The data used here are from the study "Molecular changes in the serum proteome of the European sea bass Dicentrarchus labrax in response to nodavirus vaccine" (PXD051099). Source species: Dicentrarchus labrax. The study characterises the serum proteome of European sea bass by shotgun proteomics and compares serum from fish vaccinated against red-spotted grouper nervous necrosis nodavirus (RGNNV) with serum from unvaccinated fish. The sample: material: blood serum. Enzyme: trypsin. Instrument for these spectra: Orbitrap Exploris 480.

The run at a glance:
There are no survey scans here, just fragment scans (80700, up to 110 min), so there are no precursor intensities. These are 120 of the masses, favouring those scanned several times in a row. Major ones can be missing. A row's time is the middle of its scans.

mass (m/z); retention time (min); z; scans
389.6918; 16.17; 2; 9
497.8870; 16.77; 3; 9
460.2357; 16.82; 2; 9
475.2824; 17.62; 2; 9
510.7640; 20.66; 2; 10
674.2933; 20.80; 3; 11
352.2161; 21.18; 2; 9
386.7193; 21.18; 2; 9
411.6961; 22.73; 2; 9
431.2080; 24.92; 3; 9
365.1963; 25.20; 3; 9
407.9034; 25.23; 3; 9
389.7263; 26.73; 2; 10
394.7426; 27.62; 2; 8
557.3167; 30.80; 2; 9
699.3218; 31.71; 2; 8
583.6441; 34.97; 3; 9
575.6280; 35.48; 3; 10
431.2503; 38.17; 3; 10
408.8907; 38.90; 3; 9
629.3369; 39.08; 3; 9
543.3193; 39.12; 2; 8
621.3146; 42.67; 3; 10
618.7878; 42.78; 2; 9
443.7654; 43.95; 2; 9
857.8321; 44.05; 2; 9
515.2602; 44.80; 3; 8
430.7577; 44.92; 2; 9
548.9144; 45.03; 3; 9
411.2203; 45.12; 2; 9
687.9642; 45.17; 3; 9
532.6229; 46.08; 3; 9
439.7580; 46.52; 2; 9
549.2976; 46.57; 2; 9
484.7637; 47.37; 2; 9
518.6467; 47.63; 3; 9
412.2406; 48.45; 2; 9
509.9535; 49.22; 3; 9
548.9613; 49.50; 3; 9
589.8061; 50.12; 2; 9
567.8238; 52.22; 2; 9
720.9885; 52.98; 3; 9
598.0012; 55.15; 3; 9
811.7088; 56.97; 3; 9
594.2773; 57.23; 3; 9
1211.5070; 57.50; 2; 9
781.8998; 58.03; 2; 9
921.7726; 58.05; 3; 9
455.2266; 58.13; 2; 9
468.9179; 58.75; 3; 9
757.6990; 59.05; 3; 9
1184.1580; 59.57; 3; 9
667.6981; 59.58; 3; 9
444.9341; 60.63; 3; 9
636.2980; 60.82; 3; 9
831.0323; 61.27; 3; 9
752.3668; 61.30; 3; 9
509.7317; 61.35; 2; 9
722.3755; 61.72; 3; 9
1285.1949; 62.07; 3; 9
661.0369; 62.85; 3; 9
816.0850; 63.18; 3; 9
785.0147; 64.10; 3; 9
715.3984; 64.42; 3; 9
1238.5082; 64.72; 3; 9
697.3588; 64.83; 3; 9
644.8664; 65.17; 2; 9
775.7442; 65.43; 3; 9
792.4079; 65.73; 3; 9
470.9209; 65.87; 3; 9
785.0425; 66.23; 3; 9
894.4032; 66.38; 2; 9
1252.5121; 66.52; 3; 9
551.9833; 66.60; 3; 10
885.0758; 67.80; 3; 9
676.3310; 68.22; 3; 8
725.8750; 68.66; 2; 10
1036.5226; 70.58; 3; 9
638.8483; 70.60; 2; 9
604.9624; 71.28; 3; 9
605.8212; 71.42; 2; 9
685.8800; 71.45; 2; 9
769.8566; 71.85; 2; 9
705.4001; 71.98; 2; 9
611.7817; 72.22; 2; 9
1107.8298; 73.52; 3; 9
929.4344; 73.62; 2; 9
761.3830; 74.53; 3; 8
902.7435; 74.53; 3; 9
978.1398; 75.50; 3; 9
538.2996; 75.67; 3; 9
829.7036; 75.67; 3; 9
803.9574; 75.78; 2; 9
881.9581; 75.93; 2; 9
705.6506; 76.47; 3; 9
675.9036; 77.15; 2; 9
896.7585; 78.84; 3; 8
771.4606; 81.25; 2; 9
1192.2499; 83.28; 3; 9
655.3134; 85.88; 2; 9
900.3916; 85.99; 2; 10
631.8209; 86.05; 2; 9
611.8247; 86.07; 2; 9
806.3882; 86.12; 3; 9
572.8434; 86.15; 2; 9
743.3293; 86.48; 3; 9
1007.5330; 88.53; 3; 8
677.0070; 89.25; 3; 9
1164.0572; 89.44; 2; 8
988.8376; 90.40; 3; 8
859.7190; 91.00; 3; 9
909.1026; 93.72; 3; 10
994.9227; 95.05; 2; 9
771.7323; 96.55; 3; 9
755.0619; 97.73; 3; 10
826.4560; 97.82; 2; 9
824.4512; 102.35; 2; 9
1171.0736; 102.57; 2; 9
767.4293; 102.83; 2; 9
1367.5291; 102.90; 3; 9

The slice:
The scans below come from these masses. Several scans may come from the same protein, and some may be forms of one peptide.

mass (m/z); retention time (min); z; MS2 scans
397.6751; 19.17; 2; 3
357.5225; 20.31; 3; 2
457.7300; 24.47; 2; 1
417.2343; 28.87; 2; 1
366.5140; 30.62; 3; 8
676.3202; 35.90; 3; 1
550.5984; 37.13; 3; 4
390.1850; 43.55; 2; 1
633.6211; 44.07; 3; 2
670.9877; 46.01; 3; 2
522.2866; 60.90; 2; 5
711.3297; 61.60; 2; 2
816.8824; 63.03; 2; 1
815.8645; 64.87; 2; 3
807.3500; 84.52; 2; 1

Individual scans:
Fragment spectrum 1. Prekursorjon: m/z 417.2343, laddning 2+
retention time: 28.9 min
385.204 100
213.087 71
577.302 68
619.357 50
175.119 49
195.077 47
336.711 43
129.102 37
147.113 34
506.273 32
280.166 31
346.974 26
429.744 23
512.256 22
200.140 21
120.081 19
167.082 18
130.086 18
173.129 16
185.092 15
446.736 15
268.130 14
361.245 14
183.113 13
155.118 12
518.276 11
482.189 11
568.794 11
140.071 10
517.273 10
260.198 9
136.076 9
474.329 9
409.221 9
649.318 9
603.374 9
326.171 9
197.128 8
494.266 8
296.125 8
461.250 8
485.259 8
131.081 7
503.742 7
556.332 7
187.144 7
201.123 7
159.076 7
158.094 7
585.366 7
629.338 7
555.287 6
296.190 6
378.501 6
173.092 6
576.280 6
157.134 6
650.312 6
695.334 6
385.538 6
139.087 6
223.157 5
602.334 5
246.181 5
ID: ETLTELK
How sure: speculative, 30%
Could also be: TLTEEIK (speculative, 5%)
The fragments do not clearly separate these candidates.
From: SRC kinase signaling inhibitor 1a (A0A8C4H568), if the peptide is right
Peak annotations, assuming the first: 129.102 [y_1-H2O], 130.086 [y_1-NH3], 147.113 [y_1], 213.087 [b_2-H2O], 260.198 [y_2], 326.171 [b_3-H2O], 585.366 [y_5-H2O], 603.374 [y_5]

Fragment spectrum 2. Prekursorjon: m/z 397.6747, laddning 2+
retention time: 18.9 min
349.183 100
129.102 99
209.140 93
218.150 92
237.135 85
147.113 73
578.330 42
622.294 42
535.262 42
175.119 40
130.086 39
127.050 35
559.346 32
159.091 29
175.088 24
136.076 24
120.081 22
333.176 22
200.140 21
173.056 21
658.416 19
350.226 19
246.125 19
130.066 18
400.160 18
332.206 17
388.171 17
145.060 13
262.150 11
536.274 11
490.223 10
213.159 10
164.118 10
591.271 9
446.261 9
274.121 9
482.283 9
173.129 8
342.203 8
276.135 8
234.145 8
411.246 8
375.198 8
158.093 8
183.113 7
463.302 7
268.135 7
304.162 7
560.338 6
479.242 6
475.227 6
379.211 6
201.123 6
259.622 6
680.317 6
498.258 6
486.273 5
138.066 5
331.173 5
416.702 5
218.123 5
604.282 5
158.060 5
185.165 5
ID: DGSSC[Carbamidomethyl]LR
How sure: speculative, 30%
Could also be: none close
From: Kelch-like family member 5 (klhl5, A0A8P4GG65), if the peptide is right
Peak annotations: 145.060 [a_2], 158.093 [y_1-NH3], 173.056 [b_2], 175.119 [y_1], 259.622 [y_4-NH3(2+)], 268.135 [y_4(2+)], 535.262 [y_4], 604.282 [y_5-H2O], 622.294 [y_5]
Another precursor seems to contribute: HVIIDAK [z=2] - 147.113 [y_1], 218.150 [y_2], 237.135 [b_2], 333.176 [y_3], 446.261 [y_4], 463.302 [b_4], 559.346 [y_5], 578.330 [b_5]

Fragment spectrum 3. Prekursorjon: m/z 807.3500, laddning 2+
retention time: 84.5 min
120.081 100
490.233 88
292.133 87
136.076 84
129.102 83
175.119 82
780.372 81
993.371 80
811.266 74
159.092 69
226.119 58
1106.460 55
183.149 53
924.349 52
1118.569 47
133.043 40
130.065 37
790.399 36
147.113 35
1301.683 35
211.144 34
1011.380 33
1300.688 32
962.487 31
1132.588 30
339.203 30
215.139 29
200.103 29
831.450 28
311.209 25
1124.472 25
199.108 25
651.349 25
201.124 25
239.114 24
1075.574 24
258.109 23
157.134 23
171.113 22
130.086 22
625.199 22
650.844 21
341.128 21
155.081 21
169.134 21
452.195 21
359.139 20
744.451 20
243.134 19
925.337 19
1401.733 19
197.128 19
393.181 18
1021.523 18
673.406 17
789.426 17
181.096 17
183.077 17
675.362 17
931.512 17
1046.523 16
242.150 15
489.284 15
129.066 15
ID: [Gln->pyro-Glu]-QTC[Carbamidomethyl]HDGEISLPTC[Carbamidomethyl]I
How sure: firm, 99%
Could also be: none close
From: Sushi domain-containing protein (A0A8C4NNZ1)
Peak annotations: 133.043 [Imm-C(cam)], 292.133 [y_2], 341.128 [internal-PTC[Carbamidomethyl]-H2O], 359.139 [internal-PTC[Carbamidomethyl]], 393.181 [y_3], 490.233 [y_4], 625.199 [b_5], 811.266 [b_7], 924.349 [b_8], 993.371 [b_9-H2O], 1011.380 [b_9], 1106.460 [b_10-H2O], 1124.472 [b_10]
Another precursor seems to contribute: LPTPQLMGVWGSAVR [z=2] - 175.119 [y_1], 211.144 [b_2], 831.450 [y_8], 962.487 [y_9], 1075.574 [y_10], 1300.688 [y_12], 1401.733 [y_13]

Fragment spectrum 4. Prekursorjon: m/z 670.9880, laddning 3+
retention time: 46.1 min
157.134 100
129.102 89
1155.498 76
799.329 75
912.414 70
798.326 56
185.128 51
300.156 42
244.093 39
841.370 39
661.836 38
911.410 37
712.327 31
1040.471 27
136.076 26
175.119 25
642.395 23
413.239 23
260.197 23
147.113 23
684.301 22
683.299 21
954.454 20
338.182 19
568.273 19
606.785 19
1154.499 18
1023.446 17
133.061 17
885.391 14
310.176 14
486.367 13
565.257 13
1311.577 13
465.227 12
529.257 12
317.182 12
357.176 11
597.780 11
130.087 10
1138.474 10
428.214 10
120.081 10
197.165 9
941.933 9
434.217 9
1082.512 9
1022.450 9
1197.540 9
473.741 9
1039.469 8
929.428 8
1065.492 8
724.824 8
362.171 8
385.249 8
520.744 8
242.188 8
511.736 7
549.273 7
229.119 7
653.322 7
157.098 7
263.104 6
ID: KLYSAHNDQLEFMC[Carbamidomethyl]VR
How sure: firm, 99%
Could also be: none close
From: Sushi domain-containing protein (A0A8C4NNZ1)
Peak annotations: 120.081 [Imm-F], 136.076 [Imm-Y], 175.119 [y_1], 242.188 [b_2], 357.176 [internal-DQL], 434.217 [y_3], 465.227 [b_8(2+)], 520.744 [b_9-NH3(2+)], 529.257 [b_9(2+)], 565.257 [y_4], 712.327 [y_5], 724.824 [y_11(2+)], 841.370 [y_6], 885.391 [y_14(2+)], 912.414 [b_8-NH3], 941.933 [y_15(2+)], 954.454 [y_7], 1040.471 [b_9-NH3], 1065.492 [y_8-NH3], 1082.512 [y_8], 1197.540 [y_9], 1311.577 [y_10]
Another precursor seems to contribute: ALDQLDDTEYR [z=2] - 185.128 [b_2], 300.156 [b_3], 338.182 [y_2], 428.214 [b_4], 568.273 [y_4], 683.299 [y_5], 798.326 [y_6], 911.410 [y_7], 1039.469 [y_8], 1154.499 [y_9]

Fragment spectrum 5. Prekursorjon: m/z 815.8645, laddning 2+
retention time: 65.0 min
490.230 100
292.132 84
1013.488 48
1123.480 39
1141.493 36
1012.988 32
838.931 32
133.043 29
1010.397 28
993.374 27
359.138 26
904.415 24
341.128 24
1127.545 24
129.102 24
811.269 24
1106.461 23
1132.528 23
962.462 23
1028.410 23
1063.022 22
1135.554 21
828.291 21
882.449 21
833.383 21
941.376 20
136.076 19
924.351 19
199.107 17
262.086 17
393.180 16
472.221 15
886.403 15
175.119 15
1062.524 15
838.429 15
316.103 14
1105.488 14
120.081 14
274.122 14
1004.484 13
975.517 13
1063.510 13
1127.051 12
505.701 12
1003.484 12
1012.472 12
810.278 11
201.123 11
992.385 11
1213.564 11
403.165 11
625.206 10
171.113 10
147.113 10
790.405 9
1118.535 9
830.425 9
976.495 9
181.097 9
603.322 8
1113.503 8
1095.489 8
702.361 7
Compared with scan 3, the neutral mass is about 17.03 Da heavier. Recurring here: scan 3's y_2, y_3 and y_4. Shifted by that mass: that scan's b_7 to 828.291, b_8 to 941.376, b_9 to 1028.410, b_10 to 1141.493.
ID: QTC[Carbamidomethyl]HDGEISLPTC[Carbamidomethyl]I
How sure: good, 90%
Could also be: none close
From: Sushi domain-containing protein (A0A8C4NNZ1)
Peak annotations: 133.043 [Imm-C(cam)], 274.122 [y_2-H2O], 292.132 [y_2], 341.128 [internal-PTC[Carbamidomethyl]-H2O], 359.138 [internal-PTC[Carbamidomethyl]], 393.180 [y_3], 472.221 [y_4-H2O], 490.230 [y_4], 505.701 [b_9-H2O(2+)], 603.322 [y_5], 625.206 [b_5-NH3], 810.278 [b_7-H2O], 811.269 [b_7-NH3], 828.291 [b_7], 924.351 [b_8-NH3], 941.376 [b_8], 1010.397 [b_9-H2O], 1028.410 [b_9], 1113.503 [a_10], 1123.480 [b_10-H2O], 1141.493 [b_10]

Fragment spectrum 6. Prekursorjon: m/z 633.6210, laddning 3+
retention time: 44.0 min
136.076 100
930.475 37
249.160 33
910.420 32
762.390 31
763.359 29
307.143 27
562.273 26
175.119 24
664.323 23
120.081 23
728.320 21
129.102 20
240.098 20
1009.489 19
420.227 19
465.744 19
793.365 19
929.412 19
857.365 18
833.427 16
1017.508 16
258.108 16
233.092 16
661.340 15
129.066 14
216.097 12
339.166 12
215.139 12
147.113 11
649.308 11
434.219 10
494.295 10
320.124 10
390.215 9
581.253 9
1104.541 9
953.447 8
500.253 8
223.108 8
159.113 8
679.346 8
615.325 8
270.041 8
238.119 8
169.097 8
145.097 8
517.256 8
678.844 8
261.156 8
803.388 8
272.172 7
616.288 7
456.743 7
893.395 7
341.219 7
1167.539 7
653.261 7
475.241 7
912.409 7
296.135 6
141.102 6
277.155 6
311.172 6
ID: LYSAHNDQLEFM[Oxidation]C[Carbamidomethyl]VR
How sure: firm, 99%
Could also be: none close
From: Sushi domain-containing protein (A0A8C4NNZ1)
Peak annotations: 120.081 [Imm-F], 136.076 [Imm-Y], 175.119 [y_1], 249.160 [a_2], 277.155 [b_2], 296.135 [internal-SAH], 434.219 [y_3], 517.256 [y_4-CH4SO], 581.253 [y_4], 664.323 [y_5-CH4SO], 728.320 [y_5], 793.365 [y_6-CH4SO], 857.365 [y_6], 893.395 [y_14(2+)], 929.412 [b_8]
Another precursor seems to contribute: YSSPATVSGWGR [z=2] - 475.241 [y_4], 562.273 [y_5], 661.340 [y_6], 762.390 [y_7], 833.427 [y_8], 930.475 [y_9], 1017.508 [y_10], 1104.541 [y_11]

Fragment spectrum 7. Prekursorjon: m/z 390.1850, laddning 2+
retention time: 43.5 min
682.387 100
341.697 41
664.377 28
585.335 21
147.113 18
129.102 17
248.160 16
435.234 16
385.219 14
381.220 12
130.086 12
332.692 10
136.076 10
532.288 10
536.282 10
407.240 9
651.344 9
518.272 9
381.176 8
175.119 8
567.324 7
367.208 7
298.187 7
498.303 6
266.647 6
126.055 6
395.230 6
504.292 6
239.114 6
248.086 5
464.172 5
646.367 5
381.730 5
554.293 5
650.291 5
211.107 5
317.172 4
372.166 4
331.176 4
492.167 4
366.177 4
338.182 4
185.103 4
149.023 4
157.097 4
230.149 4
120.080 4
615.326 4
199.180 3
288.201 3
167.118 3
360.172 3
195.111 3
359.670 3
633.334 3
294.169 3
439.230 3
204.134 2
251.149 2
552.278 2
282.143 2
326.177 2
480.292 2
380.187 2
ID: no confident match

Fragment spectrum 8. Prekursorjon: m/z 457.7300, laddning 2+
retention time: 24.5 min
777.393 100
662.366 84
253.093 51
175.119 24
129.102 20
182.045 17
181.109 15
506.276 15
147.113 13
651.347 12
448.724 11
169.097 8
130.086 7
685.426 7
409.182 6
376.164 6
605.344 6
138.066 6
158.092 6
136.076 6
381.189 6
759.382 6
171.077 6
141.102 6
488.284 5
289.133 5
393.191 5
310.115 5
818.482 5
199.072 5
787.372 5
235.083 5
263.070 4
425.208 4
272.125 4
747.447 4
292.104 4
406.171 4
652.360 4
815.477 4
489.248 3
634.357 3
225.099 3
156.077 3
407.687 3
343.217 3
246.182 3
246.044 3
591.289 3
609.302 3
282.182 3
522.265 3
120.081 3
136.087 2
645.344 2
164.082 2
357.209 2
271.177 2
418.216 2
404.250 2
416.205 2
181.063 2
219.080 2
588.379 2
ID: HDGVLSMR
How sure: firm, 99%
Could also be: none close
From: Sushi domain-containing protein (A0A8C4NNZ1)
Peak annotations: 158.092 [y_1-NH3], 175.119 [y_1], 219.080 [internal-SM], 225.099 [a_2], 235.083 [b_2-H2O], 253.093 [b_2], 272.125 [internal-DGV], 289.133 [y_2-NH3], 292.104 [b_3-H2O], 310.115 [b_3], 376.164 [y_3-NH3], 381.189 [a_4], 393.191 [y_3], 409.182 [b_4], 448.724 [precursor-H2O(2+)], 489.248 [y_4-NH3], 506.276 [y_4], 522.265 [b_5], 591.289 [b_6-H2O], 605.344 [y_5], 609.302 [b_6], 645.344 [y_6-NH3], 662.366 [y_6], 759.382 [y_7-H2O], 777.393 [y_7]

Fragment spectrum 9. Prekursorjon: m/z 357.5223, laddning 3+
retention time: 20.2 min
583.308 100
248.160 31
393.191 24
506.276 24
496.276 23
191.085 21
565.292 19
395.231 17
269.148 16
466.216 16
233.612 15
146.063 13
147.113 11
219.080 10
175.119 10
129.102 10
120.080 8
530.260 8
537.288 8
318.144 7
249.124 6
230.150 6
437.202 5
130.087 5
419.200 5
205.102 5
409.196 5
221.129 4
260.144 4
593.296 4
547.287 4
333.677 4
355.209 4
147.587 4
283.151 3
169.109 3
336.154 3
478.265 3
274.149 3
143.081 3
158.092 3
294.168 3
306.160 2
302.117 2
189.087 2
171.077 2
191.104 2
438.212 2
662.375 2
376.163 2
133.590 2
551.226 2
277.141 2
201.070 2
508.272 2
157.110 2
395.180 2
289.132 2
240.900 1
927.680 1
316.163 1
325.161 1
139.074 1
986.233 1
Against scan 8, the neutral mass is about 156.10 Da heavier. The peaks in common include that scan's y_1, y_3 and y_4. Shifted by that mass: that scan's b_2 to 409.196 (b_3 here), b_3 to 466.216 (b_4 here), b_4 to 565.292 (b_5 here).
ID: RHDGVLSMR
How sure: firm, 99%
Could also be: none close
From: Sushi domain-containing protein (A0A8C4NNZ1)
Peak annotations: 139.074 [b_2-NH3(2+)], 147.587 [b_2(2+)], 157.110 [y_1-H2O], 158.092 [y_1-NH3], 175.119 [y_1], 205.102 [b_3(2+)], 233.612 [b_4(2+)], 277.141 [b_2-NH3], 289.132 [y_2-NH3], 294.168 [b_2], 306.160 [y_2], 376.163 [y_3-NH3], 393.191 [y_3], 409.196 [b_3], 466.216 [b_4], 506.276 [y_4], 537.288 [a_5], 565.292 [b_5]

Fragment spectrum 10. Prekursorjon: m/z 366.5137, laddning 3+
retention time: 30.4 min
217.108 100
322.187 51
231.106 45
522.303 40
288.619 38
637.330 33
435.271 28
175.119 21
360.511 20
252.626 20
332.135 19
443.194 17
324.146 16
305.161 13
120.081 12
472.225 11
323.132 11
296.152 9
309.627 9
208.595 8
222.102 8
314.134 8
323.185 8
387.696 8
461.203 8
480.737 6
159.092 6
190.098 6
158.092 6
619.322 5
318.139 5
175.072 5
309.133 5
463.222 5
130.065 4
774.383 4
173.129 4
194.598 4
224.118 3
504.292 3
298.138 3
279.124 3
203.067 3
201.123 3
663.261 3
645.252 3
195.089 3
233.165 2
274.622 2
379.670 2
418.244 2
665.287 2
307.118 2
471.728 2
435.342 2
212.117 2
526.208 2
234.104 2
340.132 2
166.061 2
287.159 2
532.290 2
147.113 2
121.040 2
ID: no peptide assigned

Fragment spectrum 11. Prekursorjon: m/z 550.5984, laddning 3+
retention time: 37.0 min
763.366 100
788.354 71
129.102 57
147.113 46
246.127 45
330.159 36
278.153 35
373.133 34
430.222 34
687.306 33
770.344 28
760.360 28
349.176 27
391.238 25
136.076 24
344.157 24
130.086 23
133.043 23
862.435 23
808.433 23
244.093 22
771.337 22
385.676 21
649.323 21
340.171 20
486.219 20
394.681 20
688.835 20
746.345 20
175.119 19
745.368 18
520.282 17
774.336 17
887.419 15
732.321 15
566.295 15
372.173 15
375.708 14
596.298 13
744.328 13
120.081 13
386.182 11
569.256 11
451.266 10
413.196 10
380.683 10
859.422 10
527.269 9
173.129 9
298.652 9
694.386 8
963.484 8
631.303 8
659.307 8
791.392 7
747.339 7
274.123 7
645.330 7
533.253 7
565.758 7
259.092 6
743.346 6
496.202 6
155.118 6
ID: C[Carbamidomethyl]LRPC[Carbamidomethyl]TVNEELMK
How sure: firm, 99%
Could also be: none close
From: Sushi domain-containing protein (A0A8C4NNZ1)
Peak annotations: 129.102 [y_1-H2O], 130.086 [y_1-NH3], 133.043 [a_1], 147.113 [y_1], 244.093 [internal-NE], 246.127 [a_2], 259.092 [internal-EE], 274.123 [b_2], 278.153 [y_2], 344.157 [b_5(2+)], 373.133 [internal-NEE], 385.676 [b_6-H2O(2+)], 391.238 [y_3], 394.681 [b_6(2+)], 413.196 [b_3-NH3], 430.222 [b_3], 486.219 [internal-NEEL], 520.282 [y_4], 565.758 [b_9(2+)], 649.323 [y_5], 687.306 [b_5], 688.835 [y_11(2+)], 746.345 [y_6-NH3], 760.360 [a_6], 763.366 [y_6], 770.344 [b_6-H2O], 788.354 [b_6], 862.435 [y_7], 887.419 [b_7], 963.484 [y_8]

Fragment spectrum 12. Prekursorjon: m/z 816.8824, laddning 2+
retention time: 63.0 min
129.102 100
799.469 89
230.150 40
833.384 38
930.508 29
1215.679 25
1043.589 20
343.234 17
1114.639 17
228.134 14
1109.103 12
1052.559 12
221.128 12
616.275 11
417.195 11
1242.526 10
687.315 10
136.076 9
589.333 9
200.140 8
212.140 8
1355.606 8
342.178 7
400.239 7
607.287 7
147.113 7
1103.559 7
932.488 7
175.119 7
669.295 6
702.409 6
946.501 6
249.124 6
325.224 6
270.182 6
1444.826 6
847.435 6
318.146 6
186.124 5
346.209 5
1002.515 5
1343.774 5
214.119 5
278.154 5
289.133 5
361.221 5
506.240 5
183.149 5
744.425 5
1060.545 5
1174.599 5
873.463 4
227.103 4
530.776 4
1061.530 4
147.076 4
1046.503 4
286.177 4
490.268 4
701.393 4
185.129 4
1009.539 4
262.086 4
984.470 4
ID: C[Pyro-carbamidomethyl]LRPC[Carbamidomethyl]TVNEELMK
How sure: speculative, 25%
Could also be: none close
From: Sushi domain-containing protein (A0A8C4NNZ1), if the peptide is right
Peak annotations: 129.102 [y_1-H2O], 147.113 [y_1], 278.154 [y_2], 669.295 [b_11-H2O(2+)], 1242.526 [b_10], 1355.606 [b_11]

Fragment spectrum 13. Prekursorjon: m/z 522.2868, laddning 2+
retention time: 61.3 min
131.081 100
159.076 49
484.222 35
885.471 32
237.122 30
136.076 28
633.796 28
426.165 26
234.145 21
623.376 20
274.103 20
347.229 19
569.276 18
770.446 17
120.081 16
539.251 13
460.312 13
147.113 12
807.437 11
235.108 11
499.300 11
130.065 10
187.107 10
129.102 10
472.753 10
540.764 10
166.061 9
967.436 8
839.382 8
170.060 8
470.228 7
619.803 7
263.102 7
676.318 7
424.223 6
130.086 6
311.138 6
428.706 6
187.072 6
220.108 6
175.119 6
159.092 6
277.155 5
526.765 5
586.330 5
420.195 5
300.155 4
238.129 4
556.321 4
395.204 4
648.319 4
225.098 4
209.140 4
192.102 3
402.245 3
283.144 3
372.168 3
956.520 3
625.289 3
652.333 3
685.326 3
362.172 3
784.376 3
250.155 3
ID: KC[Carbamidomethyl]ASHISLK
How sure: tentative, 50%
Could also be: IC[Carbamidomethyl]FTYVIK (speculative, 10%)
The fragments do not clearly separate these candidates.
From: Transmembrane 131 like (tmem131l, A0A8C4IPW5), if the peptide is right
Peak annotations, assuming the first: 129.102 [y_1-H2O], 130.086 [y_1-NH3], 147.113 [y_1], 347.229 [y_3], 460.312 [y_4], 784.376 [b_7]

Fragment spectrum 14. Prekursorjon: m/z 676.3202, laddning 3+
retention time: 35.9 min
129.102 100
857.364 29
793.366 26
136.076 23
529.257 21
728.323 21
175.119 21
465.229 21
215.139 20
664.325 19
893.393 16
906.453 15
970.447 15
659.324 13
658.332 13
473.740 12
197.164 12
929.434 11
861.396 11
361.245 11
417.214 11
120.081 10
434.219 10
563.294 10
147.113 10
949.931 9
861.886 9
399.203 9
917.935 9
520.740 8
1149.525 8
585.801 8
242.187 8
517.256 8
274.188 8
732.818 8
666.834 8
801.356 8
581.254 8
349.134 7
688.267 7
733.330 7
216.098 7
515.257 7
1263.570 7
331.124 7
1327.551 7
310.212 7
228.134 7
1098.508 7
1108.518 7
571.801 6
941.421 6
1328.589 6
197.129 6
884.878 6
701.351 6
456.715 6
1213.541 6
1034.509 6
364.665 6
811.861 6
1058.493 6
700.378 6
Relative to scan 4, the neutral mass is about 16.00 Da heavier. Recurring here: scan 4's b_2, b_8(2+), b_9(2+), y_1 and y_3. Moved by the same mass: that scan's y_4 to 581.254, y_5 to 728.323, y_6 to 857.364, y_7 to 970.447, y_8 to 1098.508.
ID: KLYSAHNDQLEFM[Oxidation]C[Carbamidomethyl]VR
How sure: firm, 99%
Could also be: none close
From: Sushi domain-containing protein (A0A8C4NNZ1)
Peak annotations: 120.081 [Imm-F], 136.076 [Imm-Y], 175.119 [y_1], 242.187 [b_2], 274.188 [y_2], 364.665 [y_5(2+)], 399.203 [b_7-NH3(2+)], 434.219 [y_3], 456.715 [b_8-NH3(2+)], 465.229 [b_8(2+)], 517.256 [y_4-CH4SO], 520.740 [b_9-NH3(2+)], 529.257 [b_9(2+)], 581.254 [y_4], 585.801 [b_10(2+)], 664.325 [y_5-CH4SO], 700.378 [b_6], 728.323 [y_5], 732.818 [y_11(2+)], 793.366 [y_6-CH4SO], 811.861 [y_13(2+)], 857.364 [y_6], 884.878 [y_14-NH3(2+)], 893.393 [y_14(2+)], 906.453 [y_7-CH4SO], 917.935 [y_15-CH4SO(2+)], 941.421 [y_15-NH3(2+)], 949.931 [y_15(2+)], 970.447 [y_7], 1034.509 [y_8-CH4SO], 1098.508 [y_8], 1213.541 [y_9]

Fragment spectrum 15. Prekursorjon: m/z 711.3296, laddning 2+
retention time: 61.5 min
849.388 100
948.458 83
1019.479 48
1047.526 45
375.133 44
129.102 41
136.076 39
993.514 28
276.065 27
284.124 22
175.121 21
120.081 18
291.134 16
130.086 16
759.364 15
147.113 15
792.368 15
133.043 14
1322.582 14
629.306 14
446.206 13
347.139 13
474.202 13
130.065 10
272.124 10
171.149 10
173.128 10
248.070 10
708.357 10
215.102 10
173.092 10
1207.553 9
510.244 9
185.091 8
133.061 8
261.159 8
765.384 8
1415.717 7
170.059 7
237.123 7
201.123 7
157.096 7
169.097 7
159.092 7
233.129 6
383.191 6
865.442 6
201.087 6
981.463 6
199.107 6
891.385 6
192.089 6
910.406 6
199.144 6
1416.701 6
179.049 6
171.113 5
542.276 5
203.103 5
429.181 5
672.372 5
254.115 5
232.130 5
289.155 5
ID: VDC[Carbamidomethyl]VTC[Carbamidomethyl]DGLINR
How sure: good, 85%
Could also be: none close
From: Potassium intermediate/small conductance calcium-activated channel, subfamily N, member 4 (kcnn4, A0A8C4F7W1)
Peak annotations: 133.043 [Imm-C(cam)], 175.121 [y_1], 215.102 [b_2], 347.139 [a_3], 375.133 [b_3], 446.206 [a_4], 474.202 [b_4], 948.458 [y_8], 1047.526 [y_9], 1207.553 [y_10], 1322.582 [y_11]

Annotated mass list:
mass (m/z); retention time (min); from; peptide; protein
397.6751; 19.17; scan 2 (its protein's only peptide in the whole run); DGSSC[Carbamidomethyl]LR (only a guess); klhl5, if the peptide is right (rests on one peptide)
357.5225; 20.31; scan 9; RHDGVLSMR; Sushi domain-containing protein (A0A8C4NNZ1)
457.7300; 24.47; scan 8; HDGVLSMR; Sushi domain-containing protein (A0A8C4NNZ1)
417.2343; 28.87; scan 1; ETLTELK (only a guess); SRC kinase signaling inhibitor 1a (A0A8C4H568), if the peptide is right
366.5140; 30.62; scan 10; unknown; -
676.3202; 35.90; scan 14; KLYSAHNDQLEFM[Oxidation]C[Carbamidomethyl]VR; Sushi domain-containing protein (A0A8C4NNZ1)
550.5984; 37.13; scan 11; C[Carbamidomethyl]LRPC[Carbamidomethyl]TVNEELMK; Sushi domain-containing protein (A0A8C4NNZ1)
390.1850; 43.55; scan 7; unknown; -
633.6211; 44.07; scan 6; LYSAHNDQLEFM[Oxidation]C[Carbamidomethyl]VR; Sushi domain-containing protein (A0A8C4NNZ1)
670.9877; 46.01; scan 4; KLYSAHNDQLEFMC[Carbamidomethyl]VR; Sushi domain-containing protein (A0A8C4NNZ1)
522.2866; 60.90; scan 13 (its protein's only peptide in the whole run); KC[Carbamidomethyl]ASHISLK (uncertain); tmem131l, if the peptide is right (rests on one peptide)
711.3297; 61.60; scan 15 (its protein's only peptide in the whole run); VDC[Carbamidomethyl]VTC[Carbamidomethyl]DGLINR; kcnn4 (rests on one peptide)
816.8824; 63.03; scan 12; C[Pyro-carbamidomethyl]LRPC[Carbamidomethyl]TVNEELMK (only a guess); Sushi domain-containing protein (A0A8C4NNZ1), if the peptide is right
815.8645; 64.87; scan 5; QTC[Carbamidomethyl]HDGEISLPTC[Carbamidomethyl]I; Sushi domain-containing protein (A0A8C4NNZ1)
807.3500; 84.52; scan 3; [Gln->pyro-Glu]-QTC[Carbamidomethyl]HDGEISLPTC[Carbamidomethyl]I; Sushi domain-containing protein (A0A8C4NNZ1)

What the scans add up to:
- Scans 3, 4, 5, 6, 8, 9, 11 and 14: 6 peptides of Sushi domain-containing protein (A0A8C4NNZ1). These scans cover residues 1064-1076, 1089-1104 and 1107-1129 of its 1129 residues. Scan 12 may belong here too.